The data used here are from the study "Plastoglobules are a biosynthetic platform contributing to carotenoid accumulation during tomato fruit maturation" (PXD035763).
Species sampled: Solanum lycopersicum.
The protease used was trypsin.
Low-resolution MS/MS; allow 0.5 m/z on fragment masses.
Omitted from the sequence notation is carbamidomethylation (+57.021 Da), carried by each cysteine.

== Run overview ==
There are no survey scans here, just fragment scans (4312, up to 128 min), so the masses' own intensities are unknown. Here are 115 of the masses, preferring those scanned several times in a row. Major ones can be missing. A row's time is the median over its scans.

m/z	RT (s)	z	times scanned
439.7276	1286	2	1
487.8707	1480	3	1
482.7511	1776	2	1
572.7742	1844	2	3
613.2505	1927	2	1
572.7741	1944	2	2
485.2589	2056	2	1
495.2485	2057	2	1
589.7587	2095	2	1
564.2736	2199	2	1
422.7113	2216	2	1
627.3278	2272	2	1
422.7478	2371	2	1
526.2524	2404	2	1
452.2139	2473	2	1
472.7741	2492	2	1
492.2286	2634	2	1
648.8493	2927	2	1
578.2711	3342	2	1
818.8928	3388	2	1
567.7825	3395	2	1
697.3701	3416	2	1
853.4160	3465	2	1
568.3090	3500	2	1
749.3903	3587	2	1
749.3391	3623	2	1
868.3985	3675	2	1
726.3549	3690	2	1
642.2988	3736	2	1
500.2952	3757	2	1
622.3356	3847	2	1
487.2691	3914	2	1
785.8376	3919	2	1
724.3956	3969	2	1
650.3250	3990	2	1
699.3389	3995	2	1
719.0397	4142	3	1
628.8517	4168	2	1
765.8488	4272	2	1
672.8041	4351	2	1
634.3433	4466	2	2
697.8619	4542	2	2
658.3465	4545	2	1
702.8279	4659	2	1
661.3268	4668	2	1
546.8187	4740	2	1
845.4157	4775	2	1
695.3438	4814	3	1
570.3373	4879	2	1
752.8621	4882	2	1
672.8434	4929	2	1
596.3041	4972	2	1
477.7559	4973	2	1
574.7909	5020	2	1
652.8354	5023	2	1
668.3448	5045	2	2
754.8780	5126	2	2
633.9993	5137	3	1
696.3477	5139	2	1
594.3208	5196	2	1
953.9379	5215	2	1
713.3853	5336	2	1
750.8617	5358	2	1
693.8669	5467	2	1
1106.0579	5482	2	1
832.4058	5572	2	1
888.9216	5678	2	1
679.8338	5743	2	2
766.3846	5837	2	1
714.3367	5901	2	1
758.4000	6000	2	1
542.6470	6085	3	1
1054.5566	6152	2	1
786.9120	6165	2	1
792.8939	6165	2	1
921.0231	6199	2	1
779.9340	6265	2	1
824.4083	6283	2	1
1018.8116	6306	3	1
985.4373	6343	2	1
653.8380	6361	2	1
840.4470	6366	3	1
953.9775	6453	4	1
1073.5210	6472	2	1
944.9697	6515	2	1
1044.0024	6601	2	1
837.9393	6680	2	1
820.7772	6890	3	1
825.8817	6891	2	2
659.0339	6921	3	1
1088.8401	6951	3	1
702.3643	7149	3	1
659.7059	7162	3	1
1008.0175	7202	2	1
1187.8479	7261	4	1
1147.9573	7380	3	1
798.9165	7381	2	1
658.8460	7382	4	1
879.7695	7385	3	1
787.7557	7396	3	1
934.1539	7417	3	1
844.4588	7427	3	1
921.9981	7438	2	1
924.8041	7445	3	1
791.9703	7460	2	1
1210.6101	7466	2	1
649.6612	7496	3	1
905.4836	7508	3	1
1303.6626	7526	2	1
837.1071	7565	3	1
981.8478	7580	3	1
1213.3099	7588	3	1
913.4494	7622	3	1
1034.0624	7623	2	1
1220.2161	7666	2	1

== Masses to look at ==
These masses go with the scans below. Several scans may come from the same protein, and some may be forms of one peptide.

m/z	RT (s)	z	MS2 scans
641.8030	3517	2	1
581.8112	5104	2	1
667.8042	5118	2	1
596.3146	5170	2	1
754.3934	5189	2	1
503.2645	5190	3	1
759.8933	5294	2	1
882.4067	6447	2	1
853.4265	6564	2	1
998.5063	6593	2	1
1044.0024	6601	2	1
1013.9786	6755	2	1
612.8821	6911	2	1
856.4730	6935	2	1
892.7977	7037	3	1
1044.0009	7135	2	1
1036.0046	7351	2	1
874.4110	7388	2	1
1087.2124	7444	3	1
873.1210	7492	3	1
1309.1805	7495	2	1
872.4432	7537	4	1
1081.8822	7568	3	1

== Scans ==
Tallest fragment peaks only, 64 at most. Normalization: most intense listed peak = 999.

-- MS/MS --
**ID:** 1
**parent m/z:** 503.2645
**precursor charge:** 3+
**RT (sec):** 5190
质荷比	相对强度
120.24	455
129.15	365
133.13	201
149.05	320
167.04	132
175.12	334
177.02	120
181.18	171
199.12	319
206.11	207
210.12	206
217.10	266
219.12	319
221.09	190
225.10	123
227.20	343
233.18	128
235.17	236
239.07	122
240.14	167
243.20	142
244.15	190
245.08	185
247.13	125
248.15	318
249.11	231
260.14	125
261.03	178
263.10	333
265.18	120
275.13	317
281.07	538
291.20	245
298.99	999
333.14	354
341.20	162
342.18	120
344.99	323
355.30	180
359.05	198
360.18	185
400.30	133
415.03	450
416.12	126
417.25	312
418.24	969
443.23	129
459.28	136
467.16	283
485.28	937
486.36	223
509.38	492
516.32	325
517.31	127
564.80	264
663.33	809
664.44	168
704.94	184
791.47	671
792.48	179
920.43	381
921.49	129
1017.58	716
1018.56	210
Ion assignments:
| m/z | ion |
|---|---|
| 175.12 | y(1) |
| 417.25 | y(3) |
| 516.32 | y(4) |
| 663.33 | y(5) |
| 791.47 | y(6) |
| 920.43 | y(7) |
| 1017.58 | y(8) |
| 509.38 | y(8)++ |
| 704.94 | y(11)++ |
| 247.13 | b(2) |
| 564.80 | y(9)-H2O++ |
| 219.12 | a(2) |
| 120.24 | immonium F |
| 517.31 | y(4) isotope |
| 664.44 | y(5) isotope |
| 792.48 | y(6) isotope |
| 921.49 | y(7) isotope |
| 1018.56 | y(8) isotope |
Call: VFDEPEKFVLER - 0.99
Source protein: Fatty acid hydroperoxide lyase, chloroplastic (HPL, K4CF70)

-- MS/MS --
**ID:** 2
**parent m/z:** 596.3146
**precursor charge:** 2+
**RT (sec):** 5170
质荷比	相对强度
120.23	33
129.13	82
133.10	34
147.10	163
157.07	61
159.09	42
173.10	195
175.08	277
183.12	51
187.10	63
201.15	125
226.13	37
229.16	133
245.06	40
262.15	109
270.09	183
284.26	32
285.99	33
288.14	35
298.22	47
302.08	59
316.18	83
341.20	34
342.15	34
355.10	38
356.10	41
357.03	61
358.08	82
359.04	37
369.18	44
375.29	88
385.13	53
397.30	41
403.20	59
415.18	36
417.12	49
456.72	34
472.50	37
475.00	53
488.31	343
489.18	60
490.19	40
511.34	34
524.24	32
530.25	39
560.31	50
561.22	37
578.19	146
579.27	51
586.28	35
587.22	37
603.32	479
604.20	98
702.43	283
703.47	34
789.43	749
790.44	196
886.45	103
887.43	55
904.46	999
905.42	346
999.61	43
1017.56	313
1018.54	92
Ion assignments:
| m/z | ion |
|---|---|
| 262.15 | y(2) |
| 375.29 | y(3) |
| 488.31 | y(4) |
| 603.32 | y(5) |
| 702.43 | y(6) |
| 789.43 | y(7) |
| 904.46 | y(8) |
| 1017.56 | y(9) |
| 288.14 | b(3) |
| 403.20 | b(4) |
| 490.19 | b(5) |
| 245.06 | y(2)-NH3 |
| 586.28 | y(5)-NH3 |
| 886.45 | y(8)-H2O |
| 270.09 | b(3)-H2O |
| 385.13 | b(4)-H2O |
| 147.10 | a(2) |
| 175.08 | b(2) or y(1) |
| 489.18 | y(4) isotope |
| 604.20 | y(5) isotope |
| 703.47 | y(6) isotope |
| 790.44 | y(7) isotope |
| 905.42 | y(8) isotope |
| 1018.54 | y(9) isotope |
Call: SSLDSVDLLSR - 0.99
Source protein: Cytochrome P450-dependent fatty acid hydroxylase (LOC101249297, A0A3Q7I6C6)

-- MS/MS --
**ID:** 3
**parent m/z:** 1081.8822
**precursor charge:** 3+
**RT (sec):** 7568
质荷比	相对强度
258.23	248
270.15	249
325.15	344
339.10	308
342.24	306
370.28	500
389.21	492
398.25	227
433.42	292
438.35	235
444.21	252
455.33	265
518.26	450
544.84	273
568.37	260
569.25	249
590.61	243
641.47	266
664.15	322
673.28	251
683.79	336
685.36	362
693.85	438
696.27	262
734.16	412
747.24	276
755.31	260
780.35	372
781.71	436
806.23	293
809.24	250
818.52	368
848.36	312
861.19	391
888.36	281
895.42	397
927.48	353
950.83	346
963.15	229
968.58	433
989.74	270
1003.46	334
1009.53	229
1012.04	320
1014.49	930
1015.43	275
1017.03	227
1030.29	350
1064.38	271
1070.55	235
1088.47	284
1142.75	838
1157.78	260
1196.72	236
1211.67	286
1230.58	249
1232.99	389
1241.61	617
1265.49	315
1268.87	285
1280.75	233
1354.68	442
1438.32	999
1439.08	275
Ion assignments:
| m/z | ion |
|---|---|
| 389.21 | y(3) |
| 518.26 | y(4) |
| 780.35 | y(6) |
| 927.48 | y(7) |
| 1014.49 | y(8) |
| 1241.61 | y(10) |
| 1354.68 | y(11) |
| 370.28 | b(4) |
| 1232.99 | b(22)++ |
| 270.15 | y(2)-H2O |
| 1015.43 | y(8) isotope |
Call: VGVNPENLSFESVKEMELVQSFVYETLR - 0.90
Source protein: Fatty acid hydroperoxide lyase, chloroplastic (HPL, K4CF70)

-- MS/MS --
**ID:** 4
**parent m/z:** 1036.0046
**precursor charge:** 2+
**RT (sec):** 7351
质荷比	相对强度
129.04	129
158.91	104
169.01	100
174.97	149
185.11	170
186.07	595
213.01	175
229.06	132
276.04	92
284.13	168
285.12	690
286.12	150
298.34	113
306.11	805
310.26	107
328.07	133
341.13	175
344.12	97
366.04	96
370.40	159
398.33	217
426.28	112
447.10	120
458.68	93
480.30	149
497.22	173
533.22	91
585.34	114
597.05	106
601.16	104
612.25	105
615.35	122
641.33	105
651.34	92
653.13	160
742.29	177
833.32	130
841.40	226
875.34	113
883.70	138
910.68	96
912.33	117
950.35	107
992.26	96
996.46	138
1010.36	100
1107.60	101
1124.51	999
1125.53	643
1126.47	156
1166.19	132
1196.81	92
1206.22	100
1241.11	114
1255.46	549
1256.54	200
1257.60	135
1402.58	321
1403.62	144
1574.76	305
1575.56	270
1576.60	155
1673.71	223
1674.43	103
Ion assignments:
| m/z | ion |
|---|---|
| 174.97 | y(1) |
| 306.11 | y(2) |
| 742.29 | y(6) |
| 841.40 | y(7) |
| 1124.51 | y(10) |
| 1255.46 | y(11) |
| 1402.58 | y(12) |
| 1574.76 | y(14) |
| 1673.71 | y(15) |
| 186.07 | b(2) |
| 285.12 | b(3) |
| 398.33 | b(4) |
| 497.22 | b(5) |
| 169.01 | b(2)-NH3 |
| 480.30 | b(5)-NH3 |
| 651.34 | b(7)-H2O |
| 641.33 | a(7) |
| 1125.53 | y(10) isotope |
| 1256.54 | y(11) isotope |
| 1403.62 | y(12) isotope |
| 1575.56 | y(14) isotope |
Call: ANVLVGDFMPSVVYTGDMR - 0.99
Source protein: Fatty acid hydroperoxide lyase, chloroplastic (HPL, K4CF70)

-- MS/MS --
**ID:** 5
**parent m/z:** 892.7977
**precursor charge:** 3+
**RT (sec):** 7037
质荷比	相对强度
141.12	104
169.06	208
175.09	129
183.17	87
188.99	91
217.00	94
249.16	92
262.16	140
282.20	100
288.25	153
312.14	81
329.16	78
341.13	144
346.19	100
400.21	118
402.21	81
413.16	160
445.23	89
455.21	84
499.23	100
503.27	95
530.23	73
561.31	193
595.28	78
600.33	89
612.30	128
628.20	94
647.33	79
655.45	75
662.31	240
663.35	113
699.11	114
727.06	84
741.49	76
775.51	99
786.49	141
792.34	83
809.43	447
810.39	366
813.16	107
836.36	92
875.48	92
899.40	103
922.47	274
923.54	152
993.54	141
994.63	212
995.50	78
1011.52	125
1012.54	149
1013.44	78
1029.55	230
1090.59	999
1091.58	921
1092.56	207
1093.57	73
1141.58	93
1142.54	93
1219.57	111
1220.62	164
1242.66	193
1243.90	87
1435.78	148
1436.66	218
Ion assignments:
| m/z | ion |
|---|---|
| 175.09 | y(1) |
| 288.25 | y(2) |
| 561.31 | y(5) |
| 662.31 | y(6) |
| 809.43 | y(7) |
| 922.47 | y(8) |
| 993.54 | y(9) |
| 1090.59 | y(10) |
| 1219.57 | y(11) |
| 1435.78 | y(13) |
| 402.21 | b(4) |
| 499.23 | b(5) |
| 612.30 | b(6) |
| 1029.55 | b(10) |
| 1142.54 | b(11) |
| 400.21 | y(3)-NH3 |
| 183.17 | b(2)-H2O |
| 595.28 | b(6)-NH3 |
| 1011.52 | b(10)-H2O |
| 1012.54 | b(10)-NH3 |
| 1242.66 | b(24)-H2O++ |
| 663.35 | y(6) isotope |
| 923.54 | y(8) isotope |
| 1013.44 | b(10)-NH3 isotope |
Call: LSSNPITTSQLVSEEPAIFTGSEIR - 0.99
Source protein: mitochondrial processing peptidase (A0A3Q7GGP4)

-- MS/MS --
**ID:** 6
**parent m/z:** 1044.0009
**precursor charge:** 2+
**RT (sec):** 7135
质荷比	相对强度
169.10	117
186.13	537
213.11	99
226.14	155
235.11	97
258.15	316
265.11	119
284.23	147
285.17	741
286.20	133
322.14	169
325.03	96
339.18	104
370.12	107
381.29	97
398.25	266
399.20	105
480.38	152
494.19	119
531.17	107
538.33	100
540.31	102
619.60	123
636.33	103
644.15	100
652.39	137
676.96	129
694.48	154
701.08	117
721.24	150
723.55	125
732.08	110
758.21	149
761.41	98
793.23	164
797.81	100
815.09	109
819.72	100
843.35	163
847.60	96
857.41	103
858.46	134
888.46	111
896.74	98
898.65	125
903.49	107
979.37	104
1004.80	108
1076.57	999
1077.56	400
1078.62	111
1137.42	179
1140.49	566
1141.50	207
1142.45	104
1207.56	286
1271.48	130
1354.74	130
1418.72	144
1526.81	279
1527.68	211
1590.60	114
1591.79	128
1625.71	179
Compared with scan 4, the neutral mass is about 15.99 Da heavier. Recurring here: that scan's b(2), b(3) and b(4). Shifted by that mass: scan 4's y(2) to 322.14, y(6) to 758.21, y(7) to 857.41, y(10) to 1140.49, y(11) to 1271.48.
Ion assignments:
| m/z | ion |
|---|---|
| 322.14 | y(2) |
| 494.19 | y(4) |
| 758.21 | y(6) |
| 857.41 | y(7) |
| 1140.49 | y(10) |
| 1271.48 | y(11) |
| 636.33 | y(11)++ |
| 1418.72 | y(12) |
| 1590.60 | y(14) |
| 186.13 | b(2) |
| 285.17 | b(3) |
| 398.25 | b(4) |
| 169.10 | b(2)-NH3 |
| 381.29 | b(4)-NH3 |
| 480.38 | b(5)-NH3 |
| 652.39 | b(7)-NH3 |
| 1141.50 | y(10) isotope |
| 1591.79 | y(14) isotope |
Call: ANVLVGDFMPSVVYTGDM[+15.9949]R - 0.99
Source protein: Fatty acid hydroperoxide lyase, chloroplastic (HPL, K4CF70)

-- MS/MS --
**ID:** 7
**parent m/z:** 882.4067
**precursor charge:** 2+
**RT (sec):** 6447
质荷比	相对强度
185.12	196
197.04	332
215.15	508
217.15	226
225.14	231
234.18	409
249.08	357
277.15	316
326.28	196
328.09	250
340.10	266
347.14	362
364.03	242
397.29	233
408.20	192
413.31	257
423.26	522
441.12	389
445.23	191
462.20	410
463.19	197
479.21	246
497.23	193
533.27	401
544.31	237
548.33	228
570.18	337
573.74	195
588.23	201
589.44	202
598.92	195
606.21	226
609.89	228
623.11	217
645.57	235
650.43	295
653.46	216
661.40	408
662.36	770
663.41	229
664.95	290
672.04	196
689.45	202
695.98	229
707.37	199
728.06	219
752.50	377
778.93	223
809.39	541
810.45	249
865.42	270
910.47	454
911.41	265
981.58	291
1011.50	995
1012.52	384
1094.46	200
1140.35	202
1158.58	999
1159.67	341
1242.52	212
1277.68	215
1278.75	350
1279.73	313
Ion assignments:
| m/z | ion |
|---|---|
| 234.18 | y(2) |
| 347.14 | y(3) |
| 462.20 | y(4) |
| 533.27 | y(5) |
| 662.36 | y(6) |
| 809.39 | y(7) |
| 910.47 | y(8) |
| 1011.50 | y(9) |
| 1158.58 | y(10) |
| 653.46 | y(11)++ |
| 606.21 | b(5) |
| 217.15 | y(2)-NH3 |
| 445.23 | y(4)-NH3 |
| 225.14 | b(2)-H2O |
| 340.10 | b(3)-H2O |
| 441.12 | b(4)-H2O |
| 588.23 | b(5)-H2O |
| 215.15 | a(2) |
| 663.41 | y(6) isotope |
| 810.45 | y(7) isotope |
| 911.41 | y(8) isotope |
| 1012.52 | y(9) isotope |
| 1159.67 | y(10) isotope |
Call: ELDTM[+15.9949]FTTFEADLSK - 0.99
Source protein: Fatty acid hydroperoxide lyase, chloroplastic (HPL, K4CF70)

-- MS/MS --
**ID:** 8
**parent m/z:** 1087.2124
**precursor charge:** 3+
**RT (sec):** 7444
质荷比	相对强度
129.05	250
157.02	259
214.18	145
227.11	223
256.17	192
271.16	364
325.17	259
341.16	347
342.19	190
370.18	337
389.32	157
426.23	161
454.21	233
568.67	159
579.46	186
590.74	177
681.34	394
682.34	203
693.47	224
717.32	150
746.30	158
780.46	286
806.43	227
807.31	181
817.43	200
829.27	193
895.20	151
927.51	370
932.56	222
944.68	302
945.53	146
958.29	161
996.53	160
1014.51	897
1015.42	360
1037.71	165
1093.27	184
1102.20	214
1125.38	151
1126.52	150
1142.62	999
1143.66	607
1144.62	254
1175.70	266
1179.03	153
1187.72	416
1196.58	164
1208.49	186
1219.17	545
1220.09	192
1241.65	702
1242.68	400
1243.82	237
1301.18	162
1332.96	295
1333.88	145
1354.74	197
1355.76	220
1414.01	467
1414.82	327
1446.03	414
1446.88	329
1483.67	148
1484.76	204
Against scan 3, this peptide measures about 15.99 Da heavier. Shared peaks include that scan's b(4), y(3), y(6), y(7), y(8), y(10) and y(11).
Ion assignments:
| m/z | ion |
|---|---|
| 389.32 | y(3) |
| 681.34 | y(5) |
| 341.16 | y(5)++ |
| 780.46 | y(6) |
| 927.51 | y(7) |
| 1014.51 | y(8) |
| 1142.62 | y(9) |
| 1241.65 | y(10) |
| 1354.74 | y(11) |
| 944.68 | y(15)++ |
| 1037.71 | y(17)++ |
| 1102.20 | y(18)++ |
| 1175.70 | y(19)++ |
| 1219.17 | y(20)++ |
| 1332.96 | y(22)++ |
| 1446.03 | y(24)++ |
| 157.02 | b(2) |
| 256.17 | b(3) |
| 370.18 | b(4) |
| 271.16 | y(2)-NH3 |
| 996.53 | y(8)-H2O |
| 1093.27 | y(18)-H2O++ |
| 129.05 | a(2) |
| 806.43 | b(8)-NH3 or b(15)-H2O++ |
| 682.34 | y(5) isotope |
| 1015.42 | y(8) isotope |
| 1143.66 | y(9) isotope |
| 1242.68 | y(10) isotope |
Call: VGVNPENLSFESVKEM[+15.9949]ELVQSFVYETLR - 0.99
Source protein: Fatty acid hydroperoxide lyase, chloroplastic (HPL, K4CF70)

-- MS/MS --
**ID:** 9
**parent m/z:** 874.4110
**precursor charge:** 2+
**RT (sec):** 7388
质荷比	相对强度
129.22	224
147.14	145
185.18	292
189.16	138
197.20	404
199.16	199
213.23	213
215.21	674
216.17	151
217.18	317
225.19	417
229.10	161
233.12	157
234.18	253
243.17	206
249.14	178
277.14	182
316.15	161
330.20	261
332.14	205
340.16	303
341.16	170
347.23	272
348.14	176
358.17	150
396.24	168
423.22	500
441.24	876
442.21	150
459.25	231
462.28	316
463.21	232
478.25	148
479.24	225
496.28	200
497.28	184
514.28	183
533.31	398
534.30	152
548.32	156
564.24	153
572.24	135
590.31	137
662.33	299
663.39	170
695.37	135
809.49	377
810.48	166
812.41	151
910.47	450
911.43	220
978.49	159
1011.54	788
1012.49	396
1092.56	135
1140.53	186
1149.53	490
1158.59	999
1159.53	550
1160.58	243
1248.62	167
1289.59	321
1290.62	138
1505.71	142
Compared with scan 7, this peptide measures about 15.99 Da lighter. Recurring here: that scan's y(3), y(4), y(5), y(6), y(7), y(8), y(9) and y(10). Moved by the same mass: scan 7's b(5) to 590.31.
Ion assignments:
| m/z | ion |
|---|---|
| 147.14 | y(1) |
| 234.18 | y(2) |
| 347.23 | y(3) |
| 462.28 | y(4) |
| 533.31 | y(5) |
| 662.33 | y(6) |
| 809.49 | y(7) |
| 910.47 | y(8) |
| 1011.54 | y(9) |
| 1158.59 | y(10) |
| 1289.59 | y(11) |
| 1505.71 | y(13) |
| 243.17 | b(2) |
| 358.17 | b(3) |
| 459.25 | b(4) |
| 590.31 | b(5) |
| 129.22 | y(1)-H2O |
| 217.18 | y(2)-NH3 |
| 396.24 | y(7)-H2O++ |
| 225.19 | b(2)-H2O |
| 340.16 | b(3)-H2O |
| 441.24 | b(4)-H2O |
| 572.24 | b(5)-H2O |
| 215.21 | a(2) |
| 330.20 | a(3) or y(3)-NH3 |
| 442.21 | b(4)-H2O isotope |
| 534.30 | y(5) isotope |
| 663.39 | y(6) isotope |
| 810.48 | y(7) isotope |
| 911.43 | y(8) isotope |
| 1012.49 | y(9) isotope |
| 1159.53 | y(10) isotope |
| 1290.62 | y(11) isotope |
Call: ELDTMFTTFEADLSK - 0.99
Source protein: Fatty acid hydroperoxide lyase, chloroplastic (HPL, K4CF70)

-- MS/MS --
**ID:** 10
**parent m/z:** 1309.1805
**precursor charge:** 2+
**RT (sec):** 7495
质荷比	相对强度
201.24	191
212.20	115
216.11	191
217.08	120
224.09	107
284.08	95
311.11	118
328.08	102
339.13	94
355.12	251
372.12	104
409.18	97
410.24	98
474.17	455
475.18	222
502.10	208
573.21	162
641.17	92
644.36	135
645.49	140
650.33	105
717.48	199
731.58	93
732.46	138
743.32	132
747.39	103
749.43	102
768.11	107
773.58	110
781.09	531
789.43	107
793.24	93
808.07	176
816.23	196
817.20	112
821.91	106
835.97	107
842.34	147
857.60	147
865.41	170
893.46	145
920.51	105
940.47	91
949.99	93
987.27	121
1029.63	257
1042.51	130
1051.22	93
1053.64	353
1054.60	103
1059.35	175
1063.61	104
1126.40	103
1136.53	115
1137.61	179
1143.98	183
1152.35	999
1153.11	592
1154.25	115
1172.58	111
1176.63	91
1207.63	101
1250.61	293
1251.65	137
Ion assignments:
| m/z | ion |
|---|---|
| 474.17 | y(4) |
| 573.21 | y(5) |
| 644.36 | y(6) |
| 743.32 | y(7) |
| 842.34 | y(8) |
| 1053.64 | y(10) |
| 1152.35 | y(21)++ |
| 216.11 | b(2) |
| 816.23 | b(7) |
| 1207.63 | b(10) |
| 1042.51 | b(9)-H2O |
| 641.17 | a(6) |
| 817.20 | b(7) isotope |
| 1054.60 | y(10) isotope |
Call: TNVPPCFPFFGSVNPNVVAVLDVK - 0.90
Source protein: Fatty acid hydroperoxide lyase, chloroplastic (HPL, K4CF70)

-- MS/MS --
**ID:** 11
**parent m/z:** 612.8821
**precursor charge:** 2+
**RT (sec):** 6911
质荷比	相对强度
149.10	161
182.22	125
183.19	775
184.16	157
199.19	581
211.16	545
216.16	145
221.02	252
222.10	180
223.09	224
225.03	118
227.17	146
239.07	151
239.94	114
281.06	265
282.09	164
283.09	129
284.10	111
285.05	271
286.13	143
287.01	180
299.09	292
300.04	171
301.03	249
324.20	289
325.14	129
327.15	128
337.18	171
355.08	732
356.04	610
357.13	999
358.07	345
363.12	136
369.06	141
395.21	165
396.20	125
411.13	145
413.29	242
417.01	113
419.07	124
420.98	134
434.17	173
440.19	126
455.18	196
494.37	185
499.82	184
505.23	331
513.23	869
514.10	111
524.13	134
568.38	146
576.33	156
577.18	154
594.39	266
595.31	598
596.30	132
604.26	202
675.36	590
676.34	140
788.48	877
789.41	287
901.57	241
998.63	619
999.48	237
Ion assignments:
| m/z | ion |
|---|---|
| 363.12 | y(3) |
| 434.17 | y(4) |
| 505.23 | y(5) |
| 675.36 | y(7) |
| 788.48 | y(8) |
| 901.57 | y(9) |
| 998.63 | y(10) |
| 499.82 | y(10)++ |
| 227.17 | b(2) |
| 324.20 | b(3) |
| 199.19 | a(2) |
| 676.34 | y(7) isotope |
| 789.41 | y(8) isotope |
| 999.48 | y(10) isotope |
Call: LIPLLAVAASEK - 0.99
Source protein: Cytochrome P450-dependent fatty acid hydroxylase (LOC101249297, A0A3Q7I6C6)

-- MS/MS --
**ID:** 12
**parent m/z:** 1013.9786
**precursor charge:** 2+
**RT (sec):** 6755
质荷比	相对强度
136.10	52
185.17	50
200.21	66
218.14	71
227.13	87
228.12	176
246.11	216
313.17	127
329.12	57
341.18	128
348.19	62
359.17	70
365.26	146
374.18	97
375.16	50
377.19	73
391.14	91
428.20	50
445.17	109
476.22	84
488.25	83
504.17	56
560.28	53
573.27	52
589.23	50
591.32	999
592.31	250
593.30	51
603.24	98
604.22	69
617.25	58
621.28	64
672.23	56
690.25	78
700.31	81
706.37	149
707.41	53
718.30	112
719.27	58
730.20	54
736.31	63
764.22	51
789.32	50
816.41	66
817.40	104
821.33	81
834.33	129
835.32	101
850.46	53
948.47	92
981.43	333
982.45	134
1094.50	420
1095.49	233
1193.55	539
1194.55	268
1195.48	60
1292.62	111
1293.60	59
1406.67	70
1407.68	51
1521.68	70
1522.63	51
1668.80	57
Ion assignments:
| m/z | ion |
|---|---|
| 365.26 | y(3) |
| 591.32 | y(5) |
| 706.37 | y(6) |
| 821.33 | y(7) |
| 981.43 | y(8) |
| 1094.50 | y(9) |
| 1193.55 | y(10) |
| 1292.62 | y(11) |
| 1406.67 | y(12) |
| 1521.68 | y(13) |
| 1668.80 | y(14) |
| 246.11 | b(3) |
| 359.17 | b(4) |
| 621.28 | b(6) |
| 834.33 | b(8) |
| 200.21 | y(2)-H2O |
| 348.19 | y(3)-NH3 |
| 476.22 | y(4)-H2O |
| 573.27 | y(5)-H2O |
| 228.12 | b(3)-H2O |
| 341.18 | b(4)-H2O |
| 488.25 | b(5)-H2O |
| 603.24 | b(6)-H2O |
| 718.30 | b(7)-NH3 |
| 816.41 | b(8)-H2O |
| 817.40 | b(8)-NH3 |
| 592.31 | y(5) isotope |
| 719.27 | b(7)-NH3 isotope |
| 982.45 | y(8) isotope |
| 1095.49 | y(9) isotope |
| 1194.55 | y(10) isotope |
| 1407.68 | y(12) isotope |
| 1522.63 | y(13) isotope |
Call: SGTLFDNVVICDDPEFAK - 0.99
Source protein: Calreticulin (A0A3Q7ENN1)

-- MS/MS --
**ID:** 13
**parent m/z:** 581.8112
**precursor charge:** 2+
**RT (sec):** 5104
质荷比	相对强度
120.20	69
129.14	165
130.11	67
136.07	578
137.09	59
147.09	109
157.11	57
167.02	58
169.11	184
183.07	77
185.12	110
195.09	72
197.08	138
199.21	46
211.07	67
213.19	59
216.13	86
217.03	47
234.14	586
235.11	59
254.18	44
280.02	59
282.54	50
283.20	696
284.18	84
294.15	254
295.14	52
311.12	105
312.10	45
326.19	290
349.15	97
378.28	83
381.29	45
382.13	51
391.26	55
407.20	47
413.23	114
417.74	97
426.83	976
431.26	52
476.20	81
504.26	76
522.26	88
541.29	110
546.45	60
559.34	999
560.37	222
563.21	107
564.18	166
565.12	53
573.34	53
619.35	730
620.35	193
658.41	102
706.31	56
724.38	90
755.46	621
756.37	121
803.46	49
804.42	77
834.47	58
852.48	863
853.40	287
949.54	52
Ion assignments:
| m/z | ion |
|---|---|
| 147.09 | y(1) |
| 234.14 | y(2) |
| 349.15 | y(3) |
| 559.34 | y(5) |
| 658.41 | y(6) |
| 755.46 | y(7) |
| 378.28 | y(7)++ |
| 852.48 | y(8) |
| 426.83 | y(8)++ |
| 311.12 | b(2) |
| 129.14 | y(1)-H2O |
| 216.13 | y(2)-H2O |
| 541.29 | y(5)-H2O |
| 834.47 | y(8)-H2O |
| 417.74 | y(8)-H2O++ |
| 294.15 | b(2)-NH3 |
| 283.20 | a(2) |
| 136.07 | immonium Y |
| 560.37 | y(5) isotope |
| 756.37 | y(7) isotope |
| 853.40 | y(8) isotope |
Call: FYPPVPIDSK - 0.99
Source protein: Cytochrome P450-dependent fatty acid hydroxylase (LOC101249297, A0A3Q7I6C6)

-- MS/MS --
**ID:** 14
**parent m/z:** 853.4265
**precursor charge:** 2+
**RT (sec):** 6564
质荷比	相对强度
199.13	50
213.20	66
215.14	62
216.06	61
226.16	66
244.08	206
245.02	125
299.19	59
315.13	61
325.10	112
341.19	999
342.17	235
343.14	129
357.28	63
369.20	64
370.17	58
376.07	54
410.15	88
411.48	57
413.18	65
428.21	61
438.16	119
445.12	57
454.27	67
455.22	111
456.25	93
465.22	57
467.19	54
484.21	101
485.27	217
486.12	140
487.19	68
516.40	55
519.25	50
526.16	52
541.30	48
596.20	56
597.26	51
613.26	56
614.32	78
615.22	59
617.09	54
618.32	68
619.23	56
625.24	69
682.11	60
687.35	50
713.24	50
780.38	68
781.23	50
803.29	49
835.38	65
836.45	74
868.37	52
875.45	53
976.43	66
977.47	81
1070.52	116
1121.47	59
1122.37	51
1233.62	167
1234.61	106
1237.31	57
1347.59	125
Ion assignments:
| m/z | ion |
|---|---|
| 244.08 | y(2) |
| 341.19 | y(3) |
| 454.27 | y(4) |
| 868.37 | y(7) |
| 1070.52 | y(9) |
| 1233.62 | y(10) |
| 216.06 | b(2) |
| 226.16 | y(2)-H2O |
| 199.13 | b(2)-NH3 |
| 455.22 | b(5)-H2O |
| 618.32 | b(6)-H2O |
| 1121.47 | b(10)-H2O |
| 1347.59 | b(12)-H2O |
| 445.12 | a(5) |
| 1234.61 | y(10) isotope |
Call: QSGSLYSDWDILPPK - 0.99
Source protein: Calreticulin (A0A3Q7ENN1)

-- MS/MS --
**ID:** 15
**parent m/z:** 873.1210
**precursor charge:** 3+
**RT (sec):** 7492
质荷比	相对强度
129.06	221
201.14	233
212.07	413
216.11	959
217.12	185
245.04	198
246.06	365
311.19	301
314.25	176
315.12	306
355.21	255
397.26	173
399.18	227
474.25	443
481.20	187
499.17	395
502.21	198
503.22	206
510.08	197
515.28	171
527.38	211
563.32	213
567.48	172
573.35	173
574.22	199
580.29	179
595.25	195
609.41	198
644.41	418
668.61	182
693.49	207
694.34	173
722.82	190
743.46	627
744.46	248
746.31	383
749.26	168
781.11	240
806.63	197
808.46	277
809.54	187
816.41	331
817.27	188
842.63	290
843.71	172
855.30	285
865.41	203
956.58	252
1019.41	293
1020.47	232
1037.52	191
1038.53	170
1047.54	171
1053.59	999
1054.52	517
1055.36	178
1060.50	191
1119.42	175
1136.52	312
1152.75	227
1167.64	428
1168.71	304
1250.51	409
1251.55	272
Same neutral mass as scan 10, at another charge and at about the same time. Recurring here: scan 10's b(2), b(7), y(4), y(5), y(6), y(7), y(8) and y(10).
Ion assignments:
| m/z | ion |
|---|---|
| 246.06 | y(2) |
| 474.25 | y(4) |
| 573.35 | y(5) |
| 644.41 | y(6) |
| 743.46 | y(7) |
| 842.63 | y(8) |
| 956.58 | y(9) |
| 1053.59 | y(10) |
| 527.38 | y(10)++ |
| 1167.64 | y(11) |
| 216.11 | b(2) |
| 315.12 | b(3) |
| 816.41 | b(7) |
| 1060.50 | b(9) |
| 129.06 | y(1)-H2O |
| 744.46 | y(7) isotope |
| 817.27 | b(7) isotope |
| 843.71 | y(8) isotope |
| 1054.52 | y(10) isotope |
| 1168.71 | y(11) isotope |
Call: TNVPPCFPFFGSVNPNVVAVLDVK - 0.99
Source protein: Fatty acid hydroperoxide lyase, chloroplastic (HPL, K4CF70)

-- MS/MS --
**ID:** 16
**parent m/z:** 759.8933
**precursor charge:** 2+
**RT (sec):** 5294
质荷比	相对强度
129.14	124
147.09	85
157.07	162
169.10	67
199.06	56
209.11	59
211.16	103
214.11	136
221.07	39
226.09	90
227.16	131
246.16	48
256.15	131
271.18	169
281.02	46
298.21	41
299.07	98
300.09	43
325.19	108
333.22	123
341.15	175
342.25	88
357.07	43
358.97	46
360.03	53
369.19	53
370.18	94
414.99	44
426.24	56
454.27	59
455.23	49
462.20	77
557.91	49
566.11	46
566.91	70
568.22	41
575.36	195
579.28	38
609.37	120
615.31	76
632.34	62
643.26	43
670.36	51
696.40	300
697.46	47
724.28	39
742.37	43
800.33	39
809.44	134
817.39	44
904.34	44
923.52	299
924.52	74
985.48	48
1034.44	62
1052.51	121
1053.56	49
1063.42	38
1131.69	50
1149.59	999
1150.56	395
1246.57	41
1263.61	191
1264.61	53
Against scan 8, the neutral mass is about 1740.84 Da lighter. Shared peaks include scan 8's b(2), b(3) and b(4). Shifted by that mass, divided by the ion's charge: that scan's y(24)++ to 575.36 (y(10)++ here).
Ion assignments:
| m/z | ion |
|---|---|
| 147.09 | y(1) |
| 246.16 | y(2) |
| 333.22 | y(3) |
| 462.20 | y(4) |
| 609.37 | y(5) |
| 696.40 | y(6) |
| 809.44 | y(7) |
| 923.52 | y(8) |
| 1052.51 | y(9) |
| 1149.59 | y(10) |
| 575.36 | y(10)++ |
| 1263.61 | y(11) |
| 632.34 | y(11)++ |
| 157.07 | b(2) |
| 256.15 | b(3) |
| 370.18 | b(4) |
| 1034.44 | y(9)-H2O |
| 1131.69 | y(10)-H2O |
| 1246.57 | y(11)-NH3 |
| 579.28 | b(6)-NH3 |
| 568.22 | a(6) |
| 129.14 | a(2) or y(1)-H2O |
| 697.46 | y(6) isotope |
| 924.52 | y(8) isotope |
| 1053.56 | y(9) isotope |
| 1150.56 | y(10) isotope |
| 1264.61 | y(11) isotope |
Call: VGVNPENLSFESVK - 0.99
Source protein: Fatty acid hydroperoxide lyase, chloroplastic (HPL, K4CF70)

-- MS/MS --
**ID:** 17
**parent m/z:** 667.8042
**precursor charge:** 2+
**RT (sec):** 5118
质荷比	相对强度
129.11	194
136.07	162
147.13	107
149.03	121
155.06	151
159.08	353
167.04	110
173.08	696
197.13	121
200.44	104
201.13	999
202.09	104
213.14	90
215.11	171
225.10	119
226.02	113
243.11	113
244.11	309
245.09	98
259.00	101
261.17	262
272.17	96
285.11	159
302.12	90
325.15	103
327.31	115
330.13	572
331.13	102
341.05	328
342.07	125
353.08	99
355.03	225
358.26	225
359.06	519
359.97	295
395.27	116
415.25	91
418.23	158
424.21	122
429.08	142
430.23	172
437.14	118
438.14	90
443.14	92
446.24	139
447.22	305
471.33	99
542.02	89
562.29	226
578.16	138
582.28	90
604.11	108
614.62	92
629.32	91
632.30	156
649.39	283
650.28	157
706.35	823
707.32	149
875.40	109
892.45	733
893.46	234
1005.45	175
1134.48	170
Ion assignments:
| m/z | ion |
|---|---|
| 147.13 | y(1) |
| 261.17 | y(2) |
| 447.22 | y(3) |
| 562.29 | y(4) |
| 649.39 | y(5) |
| 325.15 | y(5)++ |
| 706.35 | y(6) |
| 892.45 | y(7) |
| 1005.45 | y(8) |
| 1134.48 | y(9) |
| 201.13 | b(2) |
| 330.13 | b(3) |
| 443.14 | b(4) |
| 629.32 | b(5) |
| 129.11 | y(1)-H2O |
| 243.11 | y(2)-H2O |
| 244.11 | y(2)-NH3 |
| 430.23 | y(3)-NH3 |
| 875.40 | y(7)-NH3 |
| 173.08 | a(2) |
| 302.12 | a(3) |
| 415.25 | a(4) |
| 632.30 | y(5)-NH3 or y(10)++ |
| 159.08 | immonium W |
| 650.28 | y(5) isotope |
| 707.32 | y(6) isotope |
| 893.46 | y(7) isotope |
Call: AEELWGSDWNK - 0.99
Source protein: Cytochrome P450-dependent fatty acid hydroxylase (LOC101249297, A0A3Q7I6C6)

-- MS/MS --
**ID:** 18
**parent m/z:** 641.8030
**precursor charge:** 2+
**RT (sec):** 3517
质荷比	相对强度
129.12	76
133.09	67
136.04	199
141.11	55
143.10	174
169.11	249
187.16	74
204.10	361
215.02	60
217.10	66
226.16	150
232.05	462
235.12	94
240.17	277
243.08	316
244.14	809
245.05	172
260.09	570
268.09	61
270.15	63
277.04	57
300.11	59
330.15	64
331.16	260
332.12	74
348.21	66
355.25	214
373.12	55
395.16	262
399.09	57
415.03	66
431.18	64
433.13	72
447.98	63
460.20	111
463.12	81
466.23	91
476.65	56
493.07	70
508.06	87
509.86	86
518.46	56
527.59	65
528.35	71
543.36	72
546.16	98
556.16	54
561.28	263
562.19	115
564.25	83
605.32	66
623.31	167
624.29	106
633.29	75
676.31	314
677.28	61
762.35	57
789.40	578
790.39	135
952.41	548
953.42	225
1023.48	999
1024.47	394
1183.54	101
Ion assignments:
| m/z | ion |
|---|---|
| 244.14 | y(2) |
| 373.12 | y(3) |
| 460.20 | y(4) |
| 561.28 | y(5) |
| 676.31 | y(6) |
| 789.40 | y(7) |
| 395.16 | y(7)++ |
| 952.41 | y(8) |
| 476.65 | y(8)++ |
| 1023.48 | y(9) |
| 1183.54 | y(10) |
| 260.09 | b(2) |
| 331.16 | b(3) |
| 129.12 | y(1)-H2O |
| 226.16 | y(2)-H2O |
| 355.25 | y(3)-H2O |
| 543.36 | y(5)-H2O |
| 232.05 | a(2) |
| 466.23 | a(4) |
| 136.04 | immonium Y |
| 562.19 | y(5) isotope |
| 677.28 | y(6) isotope |
| 790.39 | y(7) isotope |
| 953.42 | y(8) isotope |
| 1024.47 | y(9) isotope |
Call: VCAYLDTSEPK - 0.99
Source protein: Fatty acid hydroperoxide lyase, chloroplastic (HPL, K4CF70)

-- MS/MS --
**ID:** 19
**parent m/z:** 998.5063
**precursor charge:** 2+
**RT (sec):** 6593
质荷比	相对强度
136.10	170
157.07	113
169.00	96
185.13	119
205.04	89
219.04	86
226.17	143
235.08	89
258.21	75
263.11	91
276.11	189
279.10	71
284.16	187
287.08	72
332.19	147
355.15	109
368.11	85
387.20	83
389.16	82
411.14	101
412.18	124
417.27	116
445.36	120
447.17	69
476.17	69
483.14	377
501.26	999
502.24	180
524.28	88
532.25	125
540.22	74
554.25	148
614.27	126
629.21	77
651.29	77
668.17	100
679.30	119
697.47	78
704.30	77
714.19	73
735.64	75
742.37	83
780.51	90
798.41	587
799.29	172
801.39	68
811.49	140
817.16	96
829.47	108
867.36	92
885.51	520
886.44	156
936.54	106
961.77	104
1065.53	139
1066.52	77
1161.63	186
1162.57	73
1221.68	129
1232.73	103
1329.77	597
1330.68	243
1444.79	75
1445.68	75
Ion assignments:
| m/z | ion |
|---|---|
| 276.11 | y(2) |
| 501.26 | y(4) |
| 614.27 | y(5) |
| 798.41 | y(7) |
| 885.51 | y(8) |
| 1161.63 | y(10) |
| 1232.73 | y(11) |
| 1329.77 | y(12) |
| 1444.79 | y(13) |
| 185.13 | b(2) |
| 332.19 | b(3) |
| 389.16 | b(4) |
| 258.21 | y(2)-H2O |
| 387.20 | y(3)-NH3 |
| 780.51 | y(7)-H2O |
| 867.36 | y(8)-H2O |
| 157.07 | a(2) |
| 524.28 | a(5) |
| 136.10 | immonium Y |
| 502.24 | y(4) isotope |
| 799.29 | y(7) isotope |
| 886.44 | y(8) isotope |
| 1162.57 | y(10) isotope |
| 1330.68 | y(12) isotope |
| 1445.68 | y(13) isotope |
Call: IAFGYDPAYLSPSLPQEK - 0.99
Source protein: Cytochrome P450-dependent fatty acid hydroxylase (LOC101249297, A0A3Q7I6C6)

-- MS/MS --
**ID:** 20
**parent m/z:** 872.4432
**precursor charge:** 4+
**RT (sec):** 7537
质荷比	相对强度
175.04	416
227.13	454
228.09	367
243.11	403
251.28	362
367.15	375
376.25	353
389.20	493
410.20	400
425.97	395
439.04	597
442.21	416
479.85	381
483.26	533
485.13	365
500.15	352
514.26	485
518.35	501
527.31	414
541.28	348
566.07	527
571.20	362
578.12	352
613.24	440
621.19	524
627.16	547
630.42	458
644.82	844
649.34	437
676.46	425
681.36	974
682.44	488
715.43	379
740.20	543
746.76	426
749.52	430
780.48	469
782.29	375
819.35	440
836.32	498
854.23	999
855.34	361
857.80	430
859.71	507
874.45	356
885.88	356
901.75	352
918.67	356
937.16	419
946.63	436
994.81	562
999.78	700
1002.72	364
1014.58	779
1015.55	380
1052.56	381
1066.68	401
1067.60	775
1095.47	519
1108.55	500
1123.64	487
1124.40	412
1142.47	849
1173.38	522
Compared with scan 3, this peptide measures about 243.12 Da heavier. Shared peaks include scan 3's y(3), y(4), y(6) and y(8).
Ion assignments:
| m/z | ion |
|---|---|
| 175.04 | y(1) |
| 389.20 | y(3) |
| 518.35 | y(4) |
| 681.36 | y(5) |
| 780.48 | y(6) |
| 1014.58 | y(8) |
| 1142.47 | y(9) |
| 715.43 | b(13)++ |
| 937.16 | b(17)++ |
| 1002.72 | b(18)++ |
| 1123.64 | b(20)++ |
| 1173.38 | b(21)++ |
| 682.44 | y(5) isotope |
| 1015.55 | y(8) isotope |
Call: DKVGVNPENLSFESVKEMELVQSFVYETLR - 0.99
Source protein: Fatty acid hydroperoxide lyase, chloroplastic (HPL, K4CF70)

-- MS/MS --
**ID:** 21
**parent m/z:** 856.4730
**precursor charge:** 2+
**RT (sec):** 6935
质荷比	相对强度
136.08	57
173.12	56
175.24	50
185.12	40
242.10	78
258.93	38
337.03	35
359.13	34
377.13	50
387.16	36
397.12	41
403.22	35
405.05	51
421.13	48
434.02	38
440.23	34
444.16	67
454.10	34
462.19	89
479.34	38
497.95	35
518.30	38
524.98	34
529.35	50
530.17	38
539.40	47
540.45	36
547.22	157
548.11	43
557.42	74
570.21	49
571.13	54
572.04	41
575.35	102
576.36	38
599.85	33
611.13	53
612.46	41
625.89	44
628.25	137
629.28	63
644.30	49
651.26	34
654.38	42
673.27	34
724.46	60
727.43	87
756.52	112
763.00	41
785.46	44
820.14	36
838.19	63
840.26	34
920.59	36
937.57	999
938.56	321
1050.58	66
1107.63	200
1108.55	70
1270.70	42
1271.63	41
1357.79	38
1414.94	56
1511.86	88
Ion assignments:
| m/z | ion |
|---|---|
| 175.24 | y(1) |
| 628.25 | y(6) |
| 727.43 | y(7) |
| 937.57 | y(9) |
| 1050.58 | y(10) |
| 1107.63 | y(11) |
| 1270.70 | y(12) |
| 1357.79 | y(13) |
| 1414.94 | y(14) |
| 1511.86 | y(15) |
| 756.52 | y(15)++ |
| 920.59 | y(9)-NH3 |
| 644.30 | b(7)-H2O |
| 173.12 | a(2) |
| 136.08 | immonium Y |
| 629.28 | y(6) isotope |
| 938.56 | y(9) isotope |
| 1108.55 | y(11) isotope |
| 1271.63 | y(12) isotope |
Call: SIPGSYGLPLVGPIADR - 0.99
Source protein: Fatty acid hydroperoxide lyase, chloroplastic (HPL, K4CF70)

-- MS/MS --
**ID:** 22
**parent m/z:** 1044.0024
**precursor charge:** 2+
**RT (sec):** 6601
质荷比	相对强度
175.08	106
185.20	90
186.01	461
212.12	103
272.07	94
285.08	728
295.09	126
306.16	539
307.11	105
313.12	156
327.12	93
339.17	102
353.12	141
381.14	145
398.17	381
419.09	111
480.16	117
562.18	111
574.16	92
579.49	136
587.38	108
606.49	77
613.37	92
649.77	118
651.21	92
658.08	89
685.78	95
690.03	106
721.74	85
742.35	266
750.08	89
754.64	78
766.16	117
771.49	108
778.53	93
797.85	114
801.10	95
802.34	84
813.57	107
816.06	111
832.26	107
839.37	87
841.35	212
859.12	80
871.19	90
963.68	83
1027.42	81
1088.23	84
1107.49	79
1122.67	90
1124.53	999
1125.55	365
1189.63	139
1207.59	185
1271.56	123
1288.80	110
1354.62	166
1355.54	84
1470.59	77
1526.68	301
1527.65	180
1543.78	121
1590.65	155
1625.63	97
Same precursor as scan 6, but 9 min earlier. A modification may sit on another residue here, which would move the fragments between the two sites. The peaks in common include that scan's b(2), b(3), b(4), y(11) and y(14).
Ion assignments:
| m/z | ion |
|---|---|
| 175.08 | y(1) |
| 306.16 | y(2) |
| 742.35 | y(6) |
| 841.35 | y(7) |
| 1027.42 | y(9) |
| 1124.53 | y(10) |
| 1271.56 | y(11) |
| 1590.65 | y(14) |
| 186.01 | b(2) |
| 285.08 | b(3) |
| 398.17 | b(4) |
| 562.18 | y(5)-NH3 |
| 1107.49 | y(10)-NH3 |
| 381.14 | b(4)-NH3 |
| 480.16 | b(5)-NH3 |
| 1125.55 | y(10) isotope |
Call: ANVLVGDFM[+15.9949]PSVVYTGDMR - 0.99
Source protein: Fatty acid hydroperoxide lyase, chloroplastic (HPL, K4CF70)

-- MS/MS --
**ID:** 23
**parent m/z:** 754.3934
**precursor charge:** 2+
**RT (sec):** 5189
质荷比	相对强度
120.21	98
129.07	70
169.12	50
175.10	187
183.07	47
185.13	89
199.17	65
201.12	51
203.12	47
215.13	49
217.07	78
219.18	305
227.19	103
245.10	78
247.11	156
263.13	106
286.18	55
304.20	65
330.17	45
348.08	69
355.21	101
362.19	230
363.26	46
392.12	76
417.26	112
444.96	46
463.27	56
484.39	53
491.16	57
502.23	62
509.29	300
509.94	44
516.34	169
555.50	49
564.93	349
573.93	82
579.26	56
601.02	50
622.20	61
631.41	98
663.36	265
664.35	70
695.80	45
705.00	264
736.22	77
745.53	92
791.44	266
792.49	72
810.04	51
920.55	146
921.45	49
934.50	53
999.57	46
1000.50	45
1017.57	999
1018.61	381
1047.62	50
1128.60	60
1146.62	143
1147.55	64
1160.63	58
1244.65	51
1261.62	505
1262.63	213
Same neutral mass as scan 1, in a different charge state and at about the same time. The peaks in common include that scan's y(3), y(4), y(5), y(6), y(7), y(8), y(8)++ and y(11)++.
Ion assignments:
| m/z | ion |
|---|---|
| 175.10 | y(1) |
| 304.20 | y(2) |
| 417.26 | y(3) |
| 516.34 | y(4) |
| 663.36 | y(5) |
| 791.44 | y(6) |
| 920.55 | y(7) |
| 1017.57 | y(8) |
| 509.29 | y(8)++ |
| 1146.62 | y(9) |
| 573.93 | y(9)++ |
| 1261.62 | y(10) |
| 631.41 | y(10)++ |
| 705.00 | y(11)++ |
| 247.11 | b(2) |
| 362.19 | b(3) |
| 491.16 | b(4) |
| 286.18 | y(2)-H2O |
| 999.57 | y(8)-H2O |
| 1128.60 | y(9)-H2O |
| 564.93 | y(9)-H2O++ |
| 1244.65 | y(10)-NH3 |
| 219.18 | a(2) |
| 463.27 | a(4) |
| 745.53 | p-H2O++ |
| 120.21 | immonium F |
| 363.26 | b(3) isotope |
| 664.35 | y(5) isotope |
| 792.49 | y(6) isotope |
| 921.45 | y(7) isotope |
| 1018.61 | y(8) isotope |
| 1147.55 | y(9) isotope |
| 1262.63 | y(10) isotope |
Call: VFDEPEKFVLER - 0.99
Source protein: Fatty acid hydroperoxide lyase, chloroplastic (HPL, K4CF70)

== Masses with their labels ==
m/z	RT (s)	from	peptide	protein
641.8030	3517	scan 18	VCAYLDTSEPK	HPL
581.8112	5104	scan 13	FYPPVPIDSK	Cytochrome P450-dependent fatty acid hydroxylase (A0A3Q7I6C6)
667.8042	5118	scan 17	AEELWGSDWNK	Cytochrome P450-dependent fatty acid hydroxylase (A0A3Q7I6C6)
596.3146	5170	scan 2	SSLDSVDLLSR	Cytochrome P450-dependent fatty acid hydroxylase (A0A3Q7I6C6)
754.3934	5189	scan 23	VFDEPEKFVLER	HPL
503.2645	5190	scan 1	VFDEPEKFVLER	HPL
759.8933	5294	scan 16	VGVNPENLSFESVK	HPL
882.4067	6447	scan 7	ELDTM[+15.9949]FTTFEADLSK	HPL
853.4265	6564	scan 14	QSGSLYSDWDILPPK	Calreticulin (A0A3Q7ENN1)
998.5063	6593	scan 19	IAFGYDPAYLSPSLPQEK	Cytochrome P450-dependent fatty acid hydroxylase (A0A3Q7I6C6)
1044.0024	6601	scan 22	ANVLVGDFM[+15.9949]PSVVYTGDMR	HPL
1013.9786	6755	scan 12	SGTLFDNVVICDDPEFAK	Calreticulin (A0A3Q7ENN1)
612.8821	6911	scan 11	LIPLLAVAASEK	Cytochrome P450-dependent fatty acid hydroxylase (A0A3Q7I6C6)
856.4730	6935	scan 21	SIPGSYGLPLVGPIADR	HPL
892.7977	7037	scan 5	LSSNPITTSQLVSEEPAIFTGSEIR	mitochondrial processing peptidase (A0A3Q7GGP4)
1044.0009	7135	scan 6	ANVLVGDFMPSVVYTGDM[+15.9949]R	HPL
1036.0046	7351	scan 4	ANVLVGDFMPSVVYTGDMR	HPL
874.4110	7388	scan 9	ELDTMFTTFEADLSK	HPL
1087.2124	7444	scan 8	VGVNPENLSFESVKEM[+15.9949]ELVQSFVYETLR	HPL
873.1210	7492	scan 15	TNVPPCFPFFGSVNPNVVAVLDVK	HPL
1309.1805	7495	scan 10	TNVPPCFPFFGSVNPNVVAVLDVK	HPL
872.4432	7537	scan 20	DKVGVNPENLSFESVKEMELVQSFVYETLR	HPL
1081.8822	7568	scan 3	VGVNPENLSFESVKEMELVQSFVYETLR	HPL

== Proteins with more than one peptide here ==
- Scans 1, 3, 4, 6, 7, 8, 9, 10, 15, 16, 18, 20, 21, 22 and 23: 9 peptides of Fatty acid hydroperoxide lyase, chloroplastic (HPL, K4CF70). These scans cover residues 18-34, 61-84, 98-127, 153-167, 321-350 and 396-407 of its 476 residues.
- Scans 2, 11, 13, 17 and 19: 5 peptides of Cytochrome P450-dependent fatty acid hydroxylase (LOC101249297, A0A3Q7I6C6). These scans cover residues 158-169, 189-206, 270-280, 360-369 and 399-409 of its 502 residues.
- Scans 12 and 14: 2 peptides of Calreticulin (A0A3Q7ENN1). These scans cover residues 200-214 and 332-349 of its 390 residues.